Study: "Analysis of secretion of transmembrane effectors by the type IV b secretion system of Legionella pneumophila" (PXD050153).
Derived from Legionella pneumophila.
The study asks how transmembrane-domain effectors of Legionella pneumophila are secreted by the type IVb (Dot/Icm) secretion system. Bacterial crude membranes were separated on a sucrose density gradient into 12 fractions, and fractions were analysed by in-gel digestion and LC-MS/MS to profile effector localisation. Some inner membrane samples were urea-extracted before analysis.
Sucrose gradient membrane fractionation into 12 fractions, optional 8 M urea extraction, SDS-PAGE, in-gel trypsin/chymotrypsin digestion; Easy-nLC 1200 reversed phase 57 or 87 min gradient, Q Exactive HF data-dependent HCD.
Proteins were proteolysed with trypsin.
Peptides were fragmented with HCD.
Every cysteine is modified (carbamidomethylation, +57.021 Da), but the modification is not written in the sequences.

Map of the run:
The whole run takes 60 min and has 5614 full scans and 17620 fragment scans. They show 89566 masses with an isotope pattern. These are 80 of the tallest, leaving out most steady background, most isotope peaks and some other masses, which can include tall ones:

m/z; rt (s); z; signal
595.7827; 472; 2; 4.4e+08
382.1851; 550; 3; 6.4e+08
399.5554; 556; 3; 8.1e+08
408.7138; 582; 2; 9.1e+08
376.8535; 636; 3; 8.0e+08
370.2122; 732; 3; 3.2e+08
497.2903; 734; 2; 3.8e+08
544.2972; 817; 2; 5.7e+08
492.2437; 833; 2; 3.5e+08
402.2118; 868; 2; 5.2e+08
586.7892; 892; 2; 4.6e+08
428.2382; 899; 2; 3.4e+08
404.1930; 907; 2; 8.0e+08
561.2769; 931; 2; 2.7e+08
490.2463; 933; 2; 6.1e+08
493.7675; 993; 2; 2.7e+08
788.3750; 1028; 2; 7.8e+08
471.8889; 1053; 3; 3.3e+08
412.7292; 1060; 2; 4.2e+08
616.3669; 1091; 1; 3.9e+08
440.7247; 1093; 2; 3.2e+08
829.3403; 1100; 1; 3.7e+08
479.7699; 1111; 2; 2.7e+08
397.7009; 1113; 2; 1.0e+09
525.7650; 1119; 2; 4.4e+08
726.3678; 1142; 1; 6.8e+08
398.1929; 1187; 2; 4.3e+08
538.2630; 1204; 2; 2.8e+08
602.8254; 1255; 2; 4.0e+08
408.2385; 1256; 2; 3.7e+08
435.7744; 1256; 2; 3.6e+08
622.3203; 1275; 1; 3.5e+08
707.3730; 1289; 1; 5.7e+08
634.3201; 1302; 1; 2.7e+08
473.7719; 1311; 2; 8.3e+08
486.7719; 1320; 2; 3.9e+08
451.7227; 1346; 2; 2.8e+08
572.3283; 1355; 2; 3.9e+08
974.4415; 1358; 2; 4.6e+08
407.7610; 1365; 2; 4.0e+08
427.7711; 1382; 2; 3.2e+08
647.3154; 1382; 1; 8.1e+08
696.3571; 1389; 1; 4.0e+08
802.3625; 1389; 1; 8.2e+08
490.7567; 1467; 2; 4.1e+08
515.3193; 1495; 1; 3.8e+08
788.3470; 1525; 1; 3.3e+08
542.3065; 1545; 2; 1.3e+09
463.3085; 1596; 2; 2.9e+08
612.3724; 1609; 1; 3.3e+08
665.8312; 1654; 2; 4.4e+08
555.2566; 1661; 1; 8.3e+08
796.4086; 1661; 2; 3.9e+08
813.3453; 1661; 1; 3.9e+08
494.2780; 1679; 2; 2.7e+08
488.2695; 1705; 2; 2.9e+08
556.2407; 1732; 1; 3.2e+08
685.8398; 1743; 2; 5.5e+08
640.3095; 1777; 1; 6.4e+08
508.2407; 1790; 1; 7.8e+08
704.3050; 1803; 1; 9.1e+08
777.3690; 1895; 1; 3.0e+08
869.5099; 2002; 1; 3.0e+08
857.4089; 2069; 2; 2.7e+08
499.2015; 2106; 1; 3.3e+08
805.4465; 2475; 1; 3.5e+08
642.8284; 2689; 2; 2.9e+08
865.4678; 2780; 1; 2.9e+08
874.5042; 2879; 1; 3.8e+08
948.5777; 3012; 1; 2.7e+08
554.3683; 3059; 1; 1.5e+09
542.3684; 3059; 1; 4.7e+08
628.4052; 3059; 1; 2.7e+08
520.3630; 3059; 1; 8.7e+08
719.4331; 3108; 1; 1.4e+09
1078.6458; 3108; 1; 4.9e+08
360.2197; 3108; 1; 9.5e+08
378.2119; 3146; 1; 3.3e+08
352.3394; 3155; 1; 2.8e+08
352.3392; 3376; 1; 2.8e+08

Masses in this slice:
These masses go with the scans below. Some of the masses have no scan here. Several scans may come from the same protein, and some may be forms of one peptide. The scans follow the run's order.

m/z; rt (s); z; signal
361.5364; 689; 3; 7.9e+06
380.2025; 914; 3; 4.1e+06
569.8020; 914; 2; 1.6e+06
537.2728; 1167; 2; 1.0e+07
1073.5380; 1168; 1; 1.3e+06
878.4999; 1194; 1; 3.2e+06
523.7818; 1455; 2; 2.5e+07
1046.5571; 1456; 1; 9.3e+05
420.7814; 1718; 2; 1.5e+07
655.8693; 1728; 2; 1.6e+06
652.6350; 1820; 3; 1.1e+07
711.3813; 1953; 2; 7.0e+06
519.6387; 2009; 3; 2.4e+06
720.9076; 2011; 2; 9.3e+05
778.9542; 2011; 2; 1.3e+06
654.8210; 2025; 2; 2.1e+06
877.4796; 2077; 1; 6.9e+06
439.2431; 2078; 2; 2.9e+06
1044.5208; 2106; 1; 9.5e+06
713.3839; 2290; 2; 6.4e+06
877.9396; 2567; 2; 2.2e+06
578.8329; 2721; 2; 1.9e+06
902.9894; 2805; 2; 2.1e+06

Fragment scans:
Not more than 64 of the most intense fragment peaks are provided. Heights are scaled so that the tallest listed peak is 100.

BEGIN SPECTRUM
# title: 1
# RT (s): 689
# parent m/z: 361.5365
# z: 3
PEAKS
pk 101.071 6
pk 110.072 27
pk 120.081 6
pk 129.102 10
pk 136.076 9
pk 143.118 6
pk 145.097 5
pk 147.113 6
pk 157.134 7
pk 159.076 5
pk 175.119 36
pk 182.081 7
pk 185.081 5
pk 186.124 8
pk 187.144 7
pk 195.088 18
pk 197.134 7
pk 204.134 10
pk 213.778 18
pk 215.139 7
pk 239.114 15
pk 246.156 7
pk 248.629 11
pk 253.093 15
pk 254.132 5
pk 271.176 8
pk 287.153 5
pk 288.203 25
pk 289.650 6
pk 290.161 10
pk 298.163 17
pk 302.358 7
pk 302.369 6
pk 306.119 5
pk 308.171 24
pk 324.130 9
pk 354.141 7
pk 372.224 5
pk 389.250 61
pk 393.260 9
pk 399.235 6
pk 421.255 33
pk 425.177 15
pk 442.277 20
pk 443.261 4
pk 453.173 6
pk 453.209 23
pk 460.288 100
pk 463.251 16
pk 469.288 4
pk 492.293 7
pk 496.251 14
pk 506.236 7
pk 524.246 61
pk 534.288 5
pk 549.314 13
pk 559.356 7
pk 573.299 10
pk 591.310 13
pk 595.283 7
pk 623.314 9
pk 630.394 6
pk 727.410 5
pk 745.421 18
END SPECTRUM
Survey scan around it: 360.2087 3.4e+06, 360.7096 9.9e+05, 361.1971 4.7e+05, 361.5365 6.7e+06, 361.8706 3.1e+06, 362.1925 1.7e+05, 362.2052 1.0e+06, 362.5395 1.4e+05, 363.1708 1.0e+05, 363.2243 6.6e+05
Match: VTHDAVATIR
Chance of being right: 0.99
Protein: Nodulation protein NfeD (NCTC12000_03171, A0A378KH66)
Annotation:
m/z 175.119: y1
m/z 288.203: y2
m/z 389.250: y3
m/z 460.288: y4
m/z 559.356: y5
m/z 630.394: y6
m/z 745.421: y7
m/z 453.209: b4
m/z 524.246: b5
m/z 623.314: b6
m/z 271.176: y2-NH3
m/z 372.224: y3-NH3
m/z 186.124: y3-H2O^2
m/z 442.277: y4-H2O
m/z 443.261: y4-NH3
m/z 727.410: y7-H2O
m/z 506.236: b5-H2O
m/z 496.251: a5
m/z 187.144: int TI-CO
m/z 215.139: int TI
m/z 239.114: int TH
m/z 253.093: int HD
m/z 324.130: int HDA
m/z 354.141: int THD
m/z 425.177: int THDA
m/z 110.072: H immonium

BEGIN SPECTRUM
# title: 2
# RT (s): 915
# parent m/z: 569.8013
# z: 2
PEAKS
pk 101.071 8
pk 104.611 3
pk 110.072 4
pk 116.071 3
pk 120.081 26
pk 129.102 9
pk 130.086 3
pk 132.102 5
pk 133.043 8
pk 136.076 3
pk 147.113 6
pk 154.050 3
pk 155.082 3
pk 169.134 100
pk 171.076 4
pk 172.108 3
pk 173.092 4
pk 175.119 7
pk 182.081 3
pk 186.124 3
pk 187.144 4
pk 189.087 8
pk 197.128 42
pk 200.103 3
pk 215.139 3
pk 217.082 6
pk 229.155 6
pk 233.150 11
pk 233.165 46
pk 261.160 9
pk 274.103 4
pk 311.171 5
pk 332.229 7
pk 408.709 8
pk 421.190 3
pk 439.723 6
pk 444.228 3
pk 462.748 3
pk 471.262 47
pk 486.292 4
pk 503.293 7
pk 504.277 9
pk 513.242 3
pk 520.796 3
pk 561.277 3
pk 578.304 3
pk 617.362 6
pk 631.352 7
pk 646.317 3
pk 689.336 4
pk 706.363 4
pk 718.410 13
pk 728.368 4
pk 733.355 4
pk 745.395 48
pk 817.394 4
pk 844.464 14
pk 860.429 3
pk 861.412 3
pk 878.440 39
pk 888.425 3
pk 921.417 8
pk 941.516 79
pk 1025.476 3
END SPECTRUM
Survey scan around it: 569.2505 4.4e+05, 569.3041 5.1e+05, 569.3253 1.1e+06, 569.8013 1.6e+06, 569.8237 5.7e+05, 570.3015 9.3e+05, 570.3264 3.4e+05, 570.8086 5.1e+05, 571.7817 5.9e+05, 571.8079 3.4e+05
Match: FICTLGDGKK
Chance of being right: 0.99
Protein: Endopeptidase IV (C3928_14045, A0A2S6EV95)
Annotation:
m/z 147.113: y1
m/z 332.229: y3
m/z 504.277: y5
m/z 617.362: y6
m/z 718.410: y7
m/z 878.440: y8
m/z 439.723: y8^2
m/z 261.160: b2
m/z 421.190: b3
m/z 129.102: y1-H2O
m/z 130.086: y1-NH3
m/z 860.429: y8-H2O
m/z 861.412: y8-NH3
m/z 233.165: a2
m/z 120.081: F immonium
m/z 133.043: C(cam) immonium

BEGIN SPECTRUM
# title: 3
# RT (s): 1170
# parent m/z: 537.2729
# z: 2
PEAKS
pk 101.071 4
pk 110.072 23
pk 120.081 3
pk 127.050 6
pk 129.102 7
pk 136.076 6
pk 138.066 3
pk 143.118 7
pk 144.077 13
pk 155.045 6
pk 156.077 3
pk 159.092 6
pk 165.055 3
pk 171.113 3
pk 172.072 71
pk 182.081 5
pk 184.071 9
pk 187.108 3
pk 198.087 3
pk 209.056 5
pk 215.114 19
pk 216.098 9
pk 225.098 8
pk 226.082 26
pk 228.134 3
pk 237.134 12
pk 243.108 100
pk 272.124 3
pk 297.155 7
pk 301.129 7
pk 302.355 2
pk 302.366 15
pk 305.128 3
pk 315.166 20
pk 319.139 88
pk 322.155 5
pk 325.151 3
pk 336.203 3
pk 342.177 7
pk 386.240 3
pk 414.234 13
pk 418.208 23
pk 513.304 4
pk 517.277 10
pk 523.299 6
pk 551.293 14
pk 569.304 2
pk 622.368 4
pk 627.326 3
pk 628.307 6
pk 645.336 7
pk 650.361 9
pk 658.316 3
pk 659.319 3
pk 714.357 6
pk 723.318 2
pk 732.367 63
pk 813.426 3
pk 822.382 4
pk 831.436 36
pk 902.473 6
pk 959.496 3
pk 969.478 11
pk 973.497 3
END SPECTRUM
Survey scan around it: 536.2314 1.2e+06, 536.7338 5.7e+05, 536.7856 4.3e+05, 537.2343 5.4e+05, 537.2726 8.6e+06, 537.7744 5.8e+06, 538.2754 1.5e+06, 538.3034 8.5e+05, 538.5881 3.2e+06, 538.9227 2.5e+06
Match: NGAVSQVVHY
Chance of being right: 0.99
Protein: Endopeptidase IV (C3928_14045, A0A2S6EV95)
Annotation:
m/z 182.081: y1
m/z 319.139: y2
m/z 418.208: y3
m/z 517.277: y4
m/z 645.336: y5
m/z 732.367: y6
m/z 831.436: y7
m/z 902.473: y8
m/z 959.496: y9
m/z 172.072: b2
m/z 243.108: b3
m/z 342.177: b4
m/z 301.129: y2-H2O
m/z 628.307: y5-NH3
m/z 714.357: y6-H2O
m/z 813.426: y7-H2O
m/z 155.045: b2-NH3
m/z 225.098: b3-H2O
m/z 226.082: b3-NH3
m/z 325.151: b4-NH3
m/z 144.077: a2
m/z 215.114: a3
m/z 143.118: int AV-CO
m/z 171.113: int AV
m/z 187.108: int VS
m/z 198.087: int SQ-H2O
m/z 216.098: int SQ
m/z 228.134: int QV
m/z 237.134: int VH
m/z 297.155: int VSQ-H2O
m/z 315.166: int VSQ
m/z 336.203: int VVH
m/z 414.234: int VSQV
m/z 101.071: Q immonium
m/z 110.072: H immonium
m/z 136.076: Y immonium

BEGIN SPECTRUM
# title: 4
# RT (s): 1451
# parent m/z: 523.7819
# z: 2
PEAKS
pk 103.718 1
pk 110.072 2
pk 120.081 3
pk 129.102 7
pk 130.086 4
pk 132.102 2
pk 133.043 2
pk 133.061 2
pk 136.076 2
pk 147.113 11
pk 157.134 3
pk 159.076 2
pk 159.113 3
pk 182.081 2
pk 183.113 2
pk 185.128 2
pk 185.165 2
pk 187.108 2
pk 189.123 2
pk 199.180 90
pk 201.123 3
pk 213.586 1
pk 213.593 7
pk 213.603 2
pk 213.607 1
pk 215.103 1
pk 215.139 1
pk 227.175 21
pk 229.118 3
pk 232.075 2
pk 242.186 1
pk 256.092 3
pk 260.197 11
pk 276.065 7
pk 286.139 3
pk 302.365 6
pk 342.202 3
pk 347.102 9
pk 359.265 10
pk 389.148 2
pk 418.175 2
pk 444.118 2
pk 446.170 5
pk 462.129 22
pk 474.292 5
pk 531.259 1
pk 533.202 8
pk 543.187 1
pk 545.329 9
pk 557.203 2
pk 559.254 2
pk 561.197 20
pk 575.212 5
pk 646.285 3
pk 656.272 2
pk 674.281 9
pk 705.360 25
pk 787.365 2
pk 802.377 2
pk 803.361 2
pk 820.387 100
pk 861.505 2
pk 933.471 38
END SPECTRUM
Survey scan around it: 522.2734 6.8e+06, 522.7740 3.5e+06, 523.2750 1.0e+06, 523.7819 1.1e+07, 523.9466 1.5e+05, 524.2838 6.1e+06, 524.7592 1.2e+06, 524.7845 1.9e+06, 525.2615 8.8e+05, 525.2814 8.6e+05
Match: ILDCADVIK
Chance of being right: 0.99
Protein: Endopeptidase IV (C3928_14045, A0A2S6EV95)
Annotation:
m/z 147.113: y1
m/z 260.197: y2
m/z 359.265: y3
m/z 474.292: y4
m/z 545.329: y5
m/z 705.360: y6
m/z 820.387: y7
m/z 933.471: y8
m/z 227.175: b2
m/z 342.202: b3
m/z 787.365: b7
m/z 129.102: y1-H2O
m/z 130.086: y1-NH3
m/z 242.186: y2-H2O
m/z 802.377: y7-H2O
m/z 803.361: y7-NH3
m/z 199.180: a2
m/z 187.108: int DV-CO
m/z 201.123: int LD-CO
m/z 215.103: int DV
m/z 229.118: int LD
m/z 232.075: int CA
m/z 276.065: int DC
m/z 286.139: int ADV
m/z 347.102: int DCA
m/z 389.148: int LDC
m/z 446.170: int CADV
m/z 462.129: int DCAD
m/z 133.043: C(cam) immonium

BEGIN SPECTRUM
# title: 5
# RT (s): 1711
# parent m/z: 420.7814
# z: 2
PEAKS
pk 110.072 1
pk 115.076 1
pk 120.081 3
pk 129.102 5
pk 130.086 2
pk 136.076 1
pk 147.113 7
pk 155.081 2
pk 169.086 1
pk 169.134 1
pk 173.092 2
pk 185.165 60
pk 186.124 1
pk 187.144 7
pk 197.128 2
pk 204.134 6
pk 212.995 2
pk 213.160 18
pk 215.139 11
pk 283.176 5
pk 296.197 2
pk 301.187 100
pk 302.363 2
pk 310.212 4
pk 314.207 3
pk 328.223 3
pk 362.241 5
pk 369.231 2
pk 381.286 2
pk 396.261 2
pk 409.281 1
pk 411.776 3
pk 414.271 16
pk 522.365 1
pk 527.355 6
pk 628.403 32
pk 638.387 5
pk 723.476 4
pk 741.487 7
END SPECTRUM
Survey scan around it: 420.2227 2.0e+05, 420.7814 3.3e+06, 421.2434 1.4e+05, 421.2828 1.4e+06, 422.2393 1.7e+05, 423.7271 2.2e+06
Match: VLTLLPGK
Chance of being right: 0.99
Protein: Endopeptidase IV (C3928_14045, A0A2S6EV95)
Annotation:
m/z 147.113: y1
m/z 204.134: y2
m/z 301.187: y3
m/z 414.271: y4
m/z 527.355: y5
m/z 628.403: y6
m/z 741.487: y7
m/z 213.160: b2
m/z 314.207: b3
m/z 129.102: y1-H2O
m/z 130.086: y1-NH3
m/z 186.124: y2-H2O
m/z 283.176: y3-H2O
m/z 396.261: y4-H2O
m/z 723.476: y7-H2O
m/z 362.241: y7-H2O^2
m/z 296.197: b3-H2O
m/z 409.281: b4-H2O
m/z 522.365: b5-H2O
m/z 185.165: a2
m/z 411.776: p-H2O^2
m/z 155.081: int PG
m/z 187.144: int LT-CO
m/z 197.128: int LT-H2O
m/z 215.139: int LT
m/z 310.212: int LTL-H2O
m/z 328.223: int LTL

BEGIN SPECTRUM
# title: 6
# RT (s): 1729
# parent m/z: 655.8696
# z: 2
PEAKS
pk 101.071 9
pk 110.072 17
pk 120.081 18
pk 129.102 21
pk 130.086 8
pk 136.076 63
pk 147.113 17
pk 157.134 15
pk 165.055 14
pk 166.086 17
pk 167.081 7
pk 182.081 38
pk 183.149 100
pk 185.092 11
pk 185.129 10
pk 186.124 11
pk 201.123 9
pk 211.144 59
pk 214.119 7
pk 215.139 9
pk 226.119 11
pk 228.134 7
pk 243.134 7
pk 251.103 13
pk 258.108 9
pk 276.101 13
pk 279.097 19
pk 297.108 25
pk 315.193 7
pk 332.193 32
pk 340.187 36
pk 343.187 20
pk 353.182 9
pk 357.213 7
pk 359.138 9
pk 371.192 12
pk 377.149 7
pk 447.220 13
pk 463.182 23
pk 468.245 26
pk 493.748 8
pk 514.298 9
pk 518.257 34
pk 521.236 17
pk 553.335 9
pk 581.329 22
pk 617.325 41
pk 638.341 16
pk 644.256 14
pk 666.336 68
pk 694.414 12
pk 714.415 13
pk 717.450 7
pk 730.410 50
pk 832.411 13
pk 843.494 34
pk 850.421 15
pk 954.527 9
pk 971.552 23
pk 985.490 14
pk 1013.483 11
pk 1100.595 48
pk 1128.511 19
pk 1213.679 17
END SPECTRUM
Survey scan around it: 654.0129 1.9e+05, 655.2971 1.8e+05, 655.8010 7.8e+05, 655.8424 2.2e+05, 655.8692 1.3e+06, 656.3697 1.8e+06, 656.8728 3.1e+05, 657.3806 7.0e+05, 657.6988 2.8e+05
Match: PLEQLIVADGQK
Chance of being right: 0.99
Protein: Outer-membrane lipoprotein carrier protein (lolA, Q5X4E7)
Annotation:
m/z 147.113: y1
m/z 332.193: y3
m/z 447.220: y4
m/z 518.257: y5
m/z 617.325: y6
m/z 730.410: y7
m/z 843.494: y8
m/z 971.552: y9
m/z 1100.595: y10
m/z 1213.679: y11
m/z 211.144: b2
m/z 340.187: b3
m/z 468.245: b4
m/z 581.329: b5
m/z 694.414: b6
m/z 129.102: y1-H2O
m/z 130.086: y1-NH3
m/z 954.527: y9-NH3
m/z 183.149: a2
m/z 553.335: a5
m/z 215.139: int LE-CO
m/z 243.134: int LE
m/z 258.108: int EQ
m/z 353.182: int LEQ-H2O
m/z 371.192: int LEQ
m/z 101.071: Q immonium

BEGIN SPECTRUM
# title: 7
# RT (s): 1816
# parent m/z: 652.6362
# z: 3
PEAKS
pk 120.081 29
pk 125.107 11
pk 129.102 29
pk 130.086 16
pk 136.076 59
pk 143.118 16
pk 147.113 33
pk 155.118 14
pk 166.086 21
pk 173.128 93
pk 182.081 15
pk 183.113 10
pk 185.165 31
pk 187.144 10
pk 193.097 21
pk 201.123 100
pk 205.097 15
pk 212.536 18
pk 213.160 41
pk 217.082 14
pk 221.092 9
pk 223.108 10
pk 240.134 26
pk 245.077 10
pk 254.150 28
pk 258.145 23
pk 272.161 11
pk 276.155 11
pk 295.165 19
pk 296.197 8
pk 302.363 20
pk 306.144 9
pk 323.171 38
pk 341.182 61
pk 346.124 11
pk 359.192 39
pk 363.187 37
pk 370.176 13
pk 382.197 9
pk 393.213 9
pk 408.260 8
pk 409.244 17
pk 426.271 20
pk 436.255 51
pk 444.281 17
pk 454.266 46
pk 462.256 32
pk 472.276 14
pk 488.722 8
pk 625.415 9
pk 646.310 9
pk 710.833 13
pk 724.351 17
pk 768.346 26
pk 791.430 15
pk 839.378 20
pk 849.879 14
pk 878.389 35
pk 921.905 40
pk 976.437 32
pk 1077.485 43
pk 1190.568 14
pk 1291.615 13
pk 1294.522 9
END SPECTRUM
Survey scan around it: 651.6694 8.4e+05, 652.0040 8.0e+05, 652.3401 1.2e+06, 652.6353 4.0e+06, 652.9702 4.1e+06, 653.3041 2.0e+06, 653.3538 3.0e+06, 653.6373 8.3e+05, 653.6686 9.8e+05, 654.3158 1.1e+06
Match: LSGYDETLTHDFDVSEK
Chance of being right: 0.99
Protein: Outer-membrane lipoprotein carrier protein (lolA, Q5X4E7)
Annotation:
m/z 147.113: y1
m/z 276.155: y2
m/z 363.187: y3
m/z 462.256: y4
m/z 724.351: y6
m/z 839.378: y7
m/z 976.437: y8
m/z 488.722: y8^2
m/z 1077.485: y9
m/z 1190.568: y10
m/z 1291.615: y11
m/z 646.310: y11^2
m/z 710.833: y12^2
m/z 768.346: y13^2
m/z 849.879: y14^2
m/z 878.389: y15^2
m/z 921.905: y16^2
m/z 201.123: b2
m/z 258.145: b3
m/z 129.102: y1-H2O
m/z 130.086: y1-NH3
m/z 183.113: b2-H2O
m/z 240.134: b3-H2O
m/z 173.128: a2
m/z 193.097: int GY-CO
m/z 217.082: int SE
m/z 221.092: int GY
m/z 245.077: int DE
m/z 346.124: int DET
m/z 120.081: F immonium
m/z 136.076: Y immonium

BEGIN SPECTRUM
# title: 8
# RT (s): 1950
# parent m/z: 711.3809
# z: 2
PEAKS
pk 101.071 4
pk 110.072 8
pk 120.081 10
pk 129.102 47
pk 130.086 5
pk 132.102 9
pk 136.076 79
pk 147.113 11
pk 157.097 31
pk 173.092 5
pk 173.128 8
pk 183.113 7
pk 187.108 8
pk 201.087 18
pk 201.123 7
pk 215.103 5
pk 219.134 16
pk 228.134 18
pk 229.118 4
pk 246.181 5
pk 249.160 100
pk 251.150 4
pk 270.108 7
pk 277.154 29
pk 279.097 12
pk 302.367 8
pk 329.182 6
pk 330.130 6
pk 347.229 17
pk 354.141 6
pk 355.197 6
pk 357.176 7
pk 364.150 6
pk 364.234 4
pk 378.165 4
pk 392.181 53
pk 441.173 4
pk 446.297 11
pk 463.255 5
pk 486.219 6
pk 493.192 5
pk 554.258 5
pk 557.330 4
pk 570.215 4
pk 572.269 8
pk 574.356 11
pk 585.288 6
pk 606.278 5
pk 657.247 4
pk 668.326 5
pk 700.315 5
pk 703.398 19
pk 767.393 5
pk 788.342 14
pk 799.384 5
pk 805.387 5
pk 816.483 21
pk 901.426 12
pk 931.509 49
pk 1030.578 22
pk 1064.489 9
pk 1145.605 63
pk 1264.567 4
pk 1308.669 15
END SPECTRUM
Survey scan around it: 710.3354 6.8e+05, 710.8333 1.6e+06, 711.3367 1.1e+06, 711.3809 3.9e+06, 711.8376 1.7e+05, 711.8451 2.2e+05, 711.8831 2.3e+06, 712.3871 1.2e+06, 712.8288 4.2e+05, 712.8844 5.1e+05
Match: IYDVDLEQVTVK
Chance of being right: 0.99
Protein: Outer-membrane lipoprotein carrier protein (lolA, Q5X4E7)
Annotation:
m/z 147.113: y1
m/z 246.181: y2
m/z 347.229: y3
m/z 446.297: y4
m/z 574.356: y5
m/z 703.398: y6
m/z 816.483: y7
m/z 931.509: y8
m/z 1030.578: y9
m/z 1145.605: y10
m/z 1308.669: y11
m/z 277.154: b2
m/z 392.181: b3
m/z 606.278: b5
m/z 129.102: y1-H2O
m/z 130.086: y1-NH3
m/z 557.330: y5-NH3
m/z 249.160: a2
m/z 173.128: int VT-CO
m/z 183.113: int VT-H2O
m/z 187.108: int DV-CO
m/z 201.123: int VT
m/z 215.103: int DV
m/z 228.134: int QV
m/z 229.118: int DL
m/z 279.097: int YD
m/z 329.182: int QVT
m/z 330.130: int DVD
m/z 357.176: int EQV
m/z 378.165: int YDV
m/z 486.219: int DLEQ
m/z 493.192: int YDVD
m/z 101.071: Q immonium
m/z 136.076: Y immonium

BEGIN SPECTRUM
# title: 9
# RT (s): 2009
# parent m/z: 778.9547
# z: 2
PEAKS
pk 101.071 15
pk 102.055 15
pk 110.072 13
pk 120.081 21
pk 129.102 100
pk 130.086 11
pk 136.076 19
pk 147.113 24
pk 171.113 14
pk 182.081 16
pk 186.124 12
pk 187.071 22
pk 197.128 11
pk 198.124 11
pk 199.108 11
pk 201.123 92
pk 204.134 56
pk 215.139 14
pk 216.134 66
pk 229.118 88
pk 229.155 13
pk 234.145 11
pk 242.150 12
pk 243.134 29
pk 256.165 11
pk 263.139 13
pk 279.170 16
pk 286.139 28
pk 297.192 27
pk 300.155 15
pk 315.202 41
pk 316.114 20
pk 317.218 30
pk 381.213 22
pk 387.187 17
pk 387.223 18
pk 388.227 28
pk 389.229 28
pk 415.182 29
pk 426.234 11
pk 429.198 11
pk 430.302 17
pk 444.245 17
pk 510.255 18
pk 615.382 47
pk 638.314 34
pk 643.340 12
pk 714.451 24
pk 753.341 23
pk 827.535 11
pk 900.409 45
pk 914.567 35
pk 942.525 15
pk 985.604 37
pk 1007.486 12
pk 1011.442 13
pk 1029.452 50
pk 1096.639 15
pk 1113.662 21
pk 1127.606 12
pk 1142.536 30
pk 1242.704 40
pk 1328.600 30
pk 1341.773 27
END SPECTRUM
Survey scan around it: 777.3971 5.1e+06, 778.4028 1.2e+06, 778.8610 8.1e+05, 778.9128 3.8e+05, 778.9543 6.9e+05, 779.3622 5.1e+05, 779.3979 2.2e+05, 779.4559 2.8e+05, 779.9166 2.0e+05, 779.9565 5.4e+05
Match: SKVEQASLVGQLLGK
Chance of being right: 0.99
Protein: Large ribosomal subunit protein uL18 (rplR, Q5ZYM7)
Annotation:
m/z 147.113: y1
m/z 204.134: y2
m/z 317.218: y3
m/z 430.302: y4
m/z 615.382: y6
m/z 714.451: y7
m/z 827.535: y8
m/z 914.567: y9
m/z 985.604: y10
m/z 1113.662: y11
m/z 1242.704: y12
m/z 1341.773: y13
m/z 216.134: b2
m/z 315.202: b3
m/z 444.245: b4
m/z 643.340: b6
m/z 942.525: b9
m/z 1127.606: b11
m/z 129.102: y1-H2O
m/z 130.086: y1-NH3
m/z 186.124: y2-H2O
m/z 1096.639: y11-NH3
m/z 198.124: b2-H2O
m/z 199.108: b2-NH3
m/z 297.192: b3-H2O
m/z 426.234: b4-H2O
m/z 101.071: Q immonium
m/z 102.055: E immonium
Further peaks fit a co-eluting peptide: VEGEIEFDGAEFSK (2+, m/z 778.86): b2 229.118, y2 234.145, b3 286.139, y3 381.213, b4 415.182, y4 510.255, y6 638.314, y7 753.341, y8 900.409, y9 1029.452, y10 1142.536, y12 1328.600

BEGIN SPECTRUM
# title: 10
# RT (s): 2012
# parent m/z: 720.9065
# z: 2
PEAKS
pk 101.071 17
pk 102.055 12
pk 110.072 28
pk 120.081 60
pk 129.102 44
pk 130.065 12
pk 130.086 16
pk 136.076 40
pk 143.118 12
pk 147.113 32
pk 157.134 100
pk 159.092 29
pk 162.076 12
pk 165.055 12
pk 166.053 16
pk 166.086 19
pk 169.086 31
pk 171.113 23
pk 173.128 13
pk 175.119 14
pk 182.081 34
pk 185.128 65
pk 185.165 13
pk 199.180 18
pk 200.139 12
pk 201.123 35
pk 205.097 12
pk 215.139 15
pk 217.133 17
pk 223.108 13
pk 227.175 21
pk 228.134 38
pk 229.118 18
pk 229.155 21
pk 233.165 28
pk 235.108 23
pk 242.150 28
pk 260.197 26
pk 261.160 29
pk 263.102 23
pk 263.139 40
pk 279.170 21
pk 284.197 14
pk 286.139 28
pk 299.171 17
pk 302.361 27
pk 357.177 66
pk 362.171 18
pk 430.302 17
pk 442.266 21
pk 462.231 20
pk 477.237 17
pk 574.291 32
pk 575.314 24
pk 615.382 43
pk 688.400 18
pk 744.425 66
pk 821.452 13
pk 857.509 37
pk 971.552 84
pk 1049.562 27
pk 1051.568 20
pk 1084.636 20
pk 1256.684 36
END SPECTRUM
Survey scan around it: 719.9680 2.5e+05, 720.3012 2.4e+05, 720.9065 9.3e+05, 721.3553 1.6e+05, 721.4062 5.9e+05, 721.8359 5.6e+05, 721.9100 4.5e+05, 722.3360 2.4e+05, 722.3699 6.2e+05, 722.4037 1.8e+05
Match: ALGDINLEGQAVIK
Chance of being right: 0.99
Protein: Nodulation protein NfeD (NCTC12000_03171, A0A378KH66)
Annotation:
m/z 147.113: y1
m/z 260.197: y2
m/z 430.302: y4
m/z 615.382: y6
m/z 744.425: y7
m/z 857.509: y8
m/z 971.552: y9
m/z 1084.636: y10
m/z 1256.684: y12
m/z 185.128: b2
m/z 242.150: b3
m/z 357.177: b4
m/z 129.102: y1-H2O
m/z 130.086: y1-NH3
m/z 157.134: a2
m/z 284.197: int AVI
m/z 286.139: int LGD
m/z 299.171: int QAV
m/z 101.071: Q immonium
m/z 102.055: E immonium

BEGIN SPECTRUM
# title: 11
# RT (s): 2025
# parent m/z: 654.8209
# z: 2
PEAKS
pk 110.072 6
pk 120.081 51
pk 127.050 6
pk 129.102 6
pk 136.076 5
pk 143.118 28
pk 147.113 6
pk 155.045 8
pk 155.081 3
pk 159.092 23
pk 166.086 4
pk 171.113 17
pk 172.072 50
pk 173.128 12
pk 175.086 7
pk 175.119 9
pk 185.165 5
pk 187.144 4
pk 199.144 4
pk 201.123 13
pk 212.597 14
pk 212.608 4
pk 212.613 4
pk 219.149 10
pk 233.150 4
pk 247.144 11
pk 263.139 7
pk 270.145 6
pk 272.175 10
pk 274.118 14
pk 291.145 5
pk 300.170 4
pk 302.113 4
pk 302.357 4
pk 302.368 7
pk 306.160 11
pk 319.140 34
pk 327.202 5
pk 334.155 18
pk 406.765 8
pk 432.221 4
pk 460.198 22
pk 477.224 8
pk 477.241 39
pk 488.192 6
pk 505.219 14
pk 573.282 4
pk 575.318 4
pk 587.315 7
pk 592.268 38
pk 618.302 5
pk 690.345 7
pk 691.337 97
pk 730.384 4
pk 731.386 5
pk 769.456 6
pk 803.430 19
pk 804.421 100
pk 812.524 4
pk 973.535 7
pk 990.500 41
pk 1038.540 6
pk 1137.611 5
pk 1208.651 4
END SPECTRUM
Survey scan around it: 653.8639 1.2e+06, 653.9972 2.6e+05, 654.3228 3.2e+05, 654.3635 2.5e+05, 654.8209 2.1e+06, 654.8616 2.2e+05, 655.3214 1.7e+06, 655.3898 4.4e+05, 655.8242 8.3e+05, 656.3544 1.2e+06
Match: GNFWIVDSNTR
Chance of being right: 0.99
Protein: Endopeptidase IV (C3928_14045, A0A2S6EV95)
Annotation:
m/z 175.119: y1
m/z 477.241: y4
m/z 592.268: y5
m/z 691.337: y6
m/z 804.421: y7
m/z 990.500: y8
m/z 172.072: b2
m/z 319.140: b3
m/z 505.219: b4
m/z 618.302: b5
m/z 155.045: b2-NH3
m/z 302.113: b3-NH3
m/z 488.192: b4-NH3
m/z 291.145: a3
m/z 477.224: a4
m/z 272.175: int WI-CO
m/z 300.170: int WI
m/z 306.160: int FW-CO
m/z 334.155: int FW
m/z 120.081: F immonium
m/z 159.092: W immonium

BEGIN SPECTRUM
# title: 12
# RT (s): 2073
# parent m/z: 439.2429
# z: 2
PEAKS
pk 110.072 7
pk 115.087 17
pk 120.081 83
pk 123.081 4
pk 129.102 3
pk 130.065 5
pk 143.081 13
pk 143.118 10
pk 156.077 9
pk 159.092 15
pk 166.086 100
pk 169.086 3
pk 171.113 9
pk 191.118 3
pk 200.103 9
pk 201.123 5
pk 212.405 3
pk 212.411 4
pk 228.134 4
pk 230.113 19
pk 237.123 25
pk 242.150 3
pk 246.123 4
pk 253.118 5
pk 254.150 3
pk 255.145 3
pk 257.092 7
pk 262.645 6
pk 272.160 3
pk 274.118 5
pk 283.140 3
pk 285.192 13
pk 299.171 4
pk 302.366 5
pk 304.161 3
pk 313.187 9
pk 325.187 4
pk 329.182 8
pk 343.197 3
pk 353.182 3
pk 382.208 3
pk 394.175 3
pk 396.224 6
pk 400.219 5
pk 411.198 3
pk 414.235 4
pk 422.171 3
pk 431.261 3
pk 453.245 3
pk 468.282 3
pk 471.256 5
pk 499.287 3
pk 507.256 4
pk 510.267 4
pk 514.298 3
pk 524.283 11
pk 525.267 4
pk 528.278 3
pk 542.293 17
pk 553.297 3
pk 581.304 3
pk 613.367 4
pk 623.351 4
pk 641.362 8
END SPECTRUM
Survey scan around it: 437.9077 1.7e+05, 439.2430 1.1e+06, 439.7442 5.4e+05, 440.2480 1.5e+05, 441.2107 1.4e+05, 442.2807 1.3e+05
Match: AAGITQVAF
Chance of being right: 0.99
Protein: Large ribosomal subunit protein uL18 (rplR, Q5ZYM7)
Annotation:
m/z 166.086: y1
m/z 237.123: y2
m/z 143.081: b2
m/z 200.103: b3
m/z 313.187: b4
m/z 414.235: b5
m/z 542.293: b6
m/z 641.362: b7
m/z 396.224: b5-H2O
m/z 524.283: b6-H2O
m/z 525.267: b6-NH3
m/z 623.351: b7-H2O
m/z 115.087: a2
m/z 285.192: a4
m/z 514.298: a6
m/z 613.367: a7
m/z 143.118: int GI-CO
m/z 171.113: int GI
m/z 228.134: int QV
m/z 230.113: int TQ
m/z 242.150: int AGI
m/z 254.150: int GIT-H2O
m/z 272.160: int GIT
m/z 299.171: int QVA
m/z 325.187: int ITQ-H2O
m/z 329.182: int TQV
m/z 343.197: int ITQ
m/z 400.219: int GITQ
m/z 120.081: F immonium

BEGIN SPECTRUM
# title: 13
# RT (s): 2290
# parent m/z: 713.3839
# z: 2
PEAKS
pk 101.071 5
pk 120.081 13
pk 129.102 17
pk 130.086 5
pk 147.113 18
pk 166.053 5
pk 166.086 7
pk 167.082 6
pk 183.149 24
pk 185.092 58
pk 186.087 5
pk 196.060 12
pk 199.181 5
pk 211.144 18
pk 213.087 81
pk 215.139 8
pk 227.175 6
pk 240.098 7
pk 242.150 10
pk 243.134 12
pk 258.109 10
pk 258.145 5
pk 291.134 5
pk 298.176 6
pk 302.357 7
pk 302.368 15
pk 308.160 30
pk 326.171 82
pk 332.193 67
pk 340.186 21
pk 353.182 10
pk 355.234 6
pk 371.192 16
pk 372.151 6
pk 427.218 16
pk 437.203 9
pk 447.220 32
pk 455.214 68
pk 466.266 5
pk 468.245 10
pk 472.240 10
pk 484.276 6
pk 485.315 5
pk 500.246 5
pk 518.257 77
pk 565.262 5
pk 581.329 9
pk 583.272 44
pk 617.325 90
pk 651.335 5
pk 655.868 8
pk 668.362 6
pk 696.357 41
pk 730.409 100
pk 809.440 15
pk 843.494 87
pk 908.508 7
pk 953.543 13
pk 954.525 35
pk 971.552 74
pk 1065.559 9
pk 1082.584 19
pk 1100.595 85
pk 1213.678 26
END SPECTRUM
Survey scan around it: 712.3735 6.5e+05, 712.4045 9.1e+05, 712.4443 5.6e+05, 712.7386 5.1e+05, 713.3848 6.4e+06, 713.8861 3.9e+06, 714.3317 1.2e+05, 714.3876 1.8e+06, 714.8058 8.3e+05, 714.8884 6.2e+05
Against scan 6, this peptide measures about 115.03 Da heavier. Shared peaks include that scan's y4, y5, y6, y7, y8, y9, y10 and y11. Shifted by that mass: scan 6's b2 to 326.171 (b3 here), b3 to 455.214 (b4 here), b4 to 583.272 (b5 here), b5 to 696.357 (b6 here), b6 to 809.440 (b7 here).
Match: DPLEQLIVADGQK
Chance of being right: 0.99
Protein: Outer-membrane lipoprotein carrier protein (lolA, Q5X4E7)
Annotation:
m/z 147.113: y1
m/z 332.193: y3
m/z 447.220: y4
m/z 518.257: y5
m/z 617.325: y6
m/z 730.409: y7
m/z 843.494: y8
m/z 971.552: y9
m/z 1100.595: y10
m/z 1213.678: y11
m/z 655.868: y12^2
m/z 213.087: b2
m/z 326.171: b3
m/z 455.214: b4
m/z 583.272: b5
m/z 696.357: b6
m/z 809.440: b7
m/z 908.508: b8
m/z 129.102: y1-H2O
m/z 130.086: y1-NH3
m/z 258.145: y2-NH3
m/z 500.246: y5-H2O
m/z 953.543: y9-H2O
m/z 954.525: y9-NH3
m/z 1082.584: y10-H2O
m/z 308.160: b3-H2O
m/z 437.203: b4-H2O
m/z 565.262: b5-H2O
m/z 185.092: a2
m/z 298.176: a3
m/z 427.218: a4
m/z 668.362: a6
m/z 183.149: int PL-CO
m/z 186.087: int GQ
m/z 199.181: int LI-CO
m/z 211.144: int PL
m/z 215.139: int LE-CO
m/z 227.175: int LI
m/z 240.098: int EQ-H2O
m/z 242.150: int QL
m/z 243.134: int LE
m/z 258.109: int EQ
m/z 340.186: int PLE
m/z 353.182: int LEQ-H2O
m/z 355.234: int QLI
m/z 371.192: int LEQ
m/z 372.151: int ADGQ
m/z 468.245: int PLEQ
m/z 484.276: int LEQL
m/z 581.329: int PLEQL
m/z 101.071: Q immonium

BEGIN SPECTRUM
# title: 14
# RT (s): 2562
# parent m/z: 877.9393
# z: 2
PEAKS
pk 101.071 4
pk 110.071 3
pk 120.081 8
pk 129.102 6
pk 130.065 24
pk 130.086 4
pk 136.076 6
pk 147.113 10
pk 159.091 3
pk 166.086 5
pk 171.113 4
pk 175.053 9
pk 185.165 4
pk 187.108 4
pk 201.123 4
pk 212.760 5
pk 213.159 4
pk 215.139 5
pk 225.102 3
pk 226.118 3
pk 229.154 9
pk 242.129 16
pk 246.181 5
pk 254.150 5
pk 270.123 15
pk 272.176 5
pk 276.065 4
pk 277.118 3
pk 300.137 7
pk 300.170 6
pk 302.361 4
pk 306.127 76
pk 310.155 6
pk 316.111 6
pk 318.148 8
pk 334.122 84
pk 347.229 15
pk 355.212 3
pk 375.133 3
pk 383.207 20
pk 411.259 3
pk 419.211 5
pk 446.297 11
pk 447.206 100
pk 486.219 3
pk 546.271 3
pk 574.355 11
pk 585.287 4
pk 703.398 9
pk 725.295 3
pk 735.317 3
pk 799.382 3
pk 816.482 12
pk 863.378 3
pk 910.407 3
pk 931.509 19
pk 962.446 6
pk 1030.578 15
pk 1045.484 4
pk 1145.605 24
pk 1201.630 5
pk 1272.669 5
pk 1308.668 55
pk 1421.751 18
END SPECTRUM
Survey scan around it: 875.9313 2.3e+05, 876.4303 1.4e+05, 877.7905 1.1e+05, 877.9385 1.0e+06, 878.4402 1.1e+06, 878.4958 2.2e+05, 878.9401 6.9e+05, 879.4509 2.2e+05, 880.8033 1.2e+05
Relative to scan 8, this peptide measures about 333.12 Da heavier. Recurring here: scan 8's y4, y5, y6, y7, y8, y9, y10 and y11. Moved by the same mass: scan 8's b3 to 725.295 (b5 here).
Match: M[Oxidation]WIYDVDLEQVTVK
Chance of being right: 0.99
Protein: Outer-membrane lipoprotein carrier protein (lolA, Q5X4E7)
Annotation:
m/z 147.113: y1
m/z 246.181: y2
m/z 347.229: y3
m/z 446.297: y4
m/z 574.355: y5
m/z 703.398: y6
m/z 816.482: y7
m/z 931.509: y8
m/z 1030.578: y9
m/z 1145.605: y10
m/z 1308.668: y11
m/z 1421.751: y12
m/z 334.122: b2
m/z 447.206: b3
m/z 725.295: b5
m/z 129.102: y1-H2O
m/z 130.086: y1-NH3
m/z 229.154: y2-NH3
m/z 270.123: b2-CH4SO
m/z 316.111: b2-H2O
m/z 383.207: b3-CH4SO
m/z 546.271: b4-CH4SO
m/z 306.127: a2
m/z 419.211: a3
m/z 201.123: int VT
m/z 272.176: int WI-CO
m/z 300.170: int WI
m/z 486.219: int DLEQ
m/z 101.071: Q immonium
m/z 136.076: Y immonium
m/z 159.091: W immonium

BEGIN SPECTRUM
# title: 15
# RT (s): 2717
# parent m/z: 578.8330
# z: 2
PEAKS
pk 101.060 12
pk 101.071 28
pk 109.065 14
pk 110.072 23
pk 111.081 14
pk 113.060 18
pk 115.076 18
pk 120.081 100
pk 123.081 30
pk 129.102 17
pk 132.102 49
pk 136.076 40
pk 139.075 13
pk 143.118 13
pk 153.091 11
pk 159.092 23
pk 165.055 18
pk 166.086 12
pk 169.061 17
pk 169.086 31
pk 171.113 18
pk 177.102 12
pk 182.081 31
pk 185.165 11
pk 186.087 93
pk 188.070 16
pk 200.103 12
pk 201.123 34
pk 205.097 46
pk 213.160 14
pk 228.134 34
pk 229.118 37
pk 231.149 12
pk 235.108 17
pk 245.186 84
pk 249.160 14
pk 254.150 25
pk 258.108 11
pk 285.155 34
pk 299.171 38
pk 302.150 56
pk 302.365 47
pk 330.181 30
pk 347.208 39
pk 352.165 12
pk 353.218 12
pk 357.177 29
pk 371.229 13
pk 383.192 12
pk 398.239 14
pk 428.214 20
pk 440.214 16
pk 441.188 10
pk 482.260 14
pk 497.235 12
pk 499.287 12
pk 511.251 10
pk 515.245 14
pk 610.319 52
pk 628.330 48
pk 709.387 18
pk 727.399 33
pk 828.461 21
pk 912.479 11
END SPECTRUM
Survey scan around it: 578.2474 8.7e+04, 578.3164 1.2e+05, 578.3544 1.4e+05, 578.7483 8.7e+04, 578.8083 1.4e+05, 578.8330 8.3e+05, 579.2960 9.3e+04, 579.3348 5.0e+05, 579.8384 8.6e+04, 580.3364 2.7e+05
Match: VEQASLVGQLL
Chance of being right: 0.99
Protein: Large ribosomal subunit protein uL18 (rplR, Q5ZYM7)
Annotation:
m/z 132.102: y1
m/z 245.186: y2
m/z 229.118: b2
m/z 357.177: b3
m/z 428.214: b4
m/z 515.245: b5
m/z 628.330: b6
m/z 727.399: b7
m/z 912.479: b9
m/z 497.235: b5-H2O
m/z 610.319: b6-H2O
m/z 709.387: b7-H2O
m/z 201.123: a2
m/z 285.155: int VGQ
m/z 299.171: int GQL
m/z 371.229: int ASLV
m/z 398.239: int LVGQ
m/z 101.071: Q immonium

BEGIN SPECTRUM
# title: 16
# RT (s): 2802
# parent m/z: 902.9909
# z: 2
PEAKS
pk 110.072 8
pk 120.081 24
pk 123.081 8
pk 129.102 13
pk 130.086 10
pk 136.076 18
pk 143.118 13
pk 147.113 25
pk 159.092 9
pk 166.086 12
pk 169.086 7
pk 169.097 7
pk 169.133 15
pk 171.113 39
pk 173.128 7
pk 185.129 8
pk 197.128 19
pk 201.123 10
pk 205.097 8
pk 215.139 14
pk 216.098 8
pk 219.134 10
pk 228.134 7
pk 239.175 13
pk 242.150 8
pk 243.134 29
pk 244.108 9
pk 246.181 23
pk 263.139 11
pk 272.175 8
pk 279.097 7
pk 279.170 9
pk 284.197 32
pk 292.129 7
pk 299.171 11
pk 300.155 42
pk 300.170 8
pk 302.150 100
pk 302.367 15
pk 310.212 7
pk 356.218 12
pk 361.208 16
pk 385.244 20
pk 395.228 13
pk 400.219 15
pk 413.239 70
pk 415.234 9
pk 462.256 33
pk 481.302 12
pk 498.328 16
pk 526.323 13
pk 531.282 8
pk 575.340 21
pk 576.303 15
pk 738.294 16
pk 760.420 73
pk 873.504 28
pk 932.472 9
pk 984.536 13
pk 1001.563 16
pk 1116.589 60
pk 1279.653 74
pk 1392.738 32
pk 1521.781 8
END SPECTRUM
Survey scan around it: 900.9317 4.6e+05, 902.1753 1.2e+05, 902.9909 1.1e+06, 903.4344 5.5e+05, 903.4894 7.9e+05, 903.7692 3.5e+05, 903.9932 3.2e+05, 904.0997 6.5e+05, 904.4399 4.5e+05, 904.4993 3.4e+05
Match: IGLELYDQLGQITDVK
Chance of being right: 0.99
Protein: Outer-membrane lipoprotein carrier protein (lolA, Q5X4E7)
Annotation:
m/z 147.113: y1
m/z 246.181: y2
m/z 361.208: y3
m/z 462.256: y4
m/z 575.340: y5
m/z 760.420: y7
m/z 873.504: y8
m/z 1001.563: y9
m/z 1116.589: y10
m/z 1279.653: y11
m/z 1392.738: y12
m/z 1521.781: y13
m/z 171.113: b2
m/z 284.197: b3
m/z 413.239: b4
m/z 526.323: b5
m/z 932.472: b8
m/z 129.102: y1-H2O
m/z 130.086: y1-NH3
m/z 984.536: y9-NH3
m/z 395.228: b4-H2O
m/z 143.118: a2
m/z 385.244: a4
m/z 498.328: a5
m/z 197.128: int IT-H2O
m/z 215.139: int IT
m/z 242.150: int QL
m/z 243.134: int LE
m/z 279.097: int YD
m/z 299.171: int QLG
m/z 300.155: int GLE
m/z 356.218: int LEL
m/z 400.219: int GQIT
m/z 136.076: Y immonium

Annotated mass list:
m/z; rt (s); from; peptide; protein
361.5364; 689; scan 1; VTHDAVATIR; Nodulation protein NfeD (A0A378KH66)
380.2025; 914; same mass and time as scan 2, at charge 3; FICTLGDGKK; Endopeptidase IV (A0A2S6EV95)
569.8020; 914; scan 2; FICTLGDGKK; Endopeptidase IV (A0A2S6EV95)
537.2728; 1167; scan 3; NGAVSQVVHY; Endopeptidase IV (A0A2S6EV95)
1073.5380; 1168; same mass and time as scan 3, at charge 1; NGAVSQVVHY; Endopeptidase IV (A0A2S6EV95)
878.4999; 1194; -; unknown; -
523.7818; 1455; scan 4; ILDCADVIK; Endopeptidase IV (A0A2S6EV95)
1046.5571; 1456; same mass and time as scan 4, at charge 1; ILDCADVIK; Endopeptidase IV (A0A2S6EV95)
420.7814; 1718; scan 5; VLTLLPGK; Endopeptidase IV (A0A2S6EV95)
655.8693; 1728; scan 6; PLEQLIVADGQK; lolA
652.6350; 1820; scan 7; LSGYDETLTHDFDVSEK; lolA
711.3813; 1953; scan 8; IYDVDLEQVTVK; lolA
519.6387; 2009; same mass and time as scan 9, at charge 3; SKVEQASLVGQLLGK; rplR
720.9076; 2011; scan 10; ALGDINLEGQAVIK; Nodulation protein NfeD (A0A378KH66)
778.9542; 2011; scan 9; SKVEQASLVGQLLGK; rplR
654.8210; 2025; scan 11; GNFWIVDSNTR; Endopeptidase IV (A0A2S6EV95)
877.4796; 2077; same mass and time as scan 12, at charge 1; AAGITQVAF; rplR
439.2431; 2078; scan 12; AAGITQVAF; rplR
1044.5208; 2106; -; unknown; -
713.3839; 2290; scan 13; DPLEQLIVADGQK; lolA
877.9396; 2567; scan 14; M[Oxidation]WIYDVDLEQVTVK; lolA
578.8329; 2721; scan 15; VEQASLVGQLL; rplR
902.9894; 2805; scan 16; IGLELYDQLGQITDVK; lolA

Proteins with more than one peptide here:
- Scans 1 and 10: 2 peptides of Nodulation protein NfeD (NCTC12000_03171, A0A378KH66). These scans cover residues 212-221 and 451-464 of its 501 residues.
- Scans 2, 3, 4, 5 and 11: 5 peptides of Endopeptidase IV (C3928_14045, A0A2S6EV95). These scans cover residues 65-72, 127-136, 141-149 and 164-184 of its 190 residues.
- Scans 6, 7, 8, 13, 14 and 16: 6 peptides of Outer-membrane lipoprotein carrier protein (lolA, Q5X4E7). These scans cover residues 71-97, 111-127 and 159-174 of its 202 residues.
- Scans 9, 12 and 15: 3 peptides of Large ribosomal subunit protein uL18 (rplR, Q5ZYM7). These scans cover residues 68-82 and 86-94 of its 119 residues.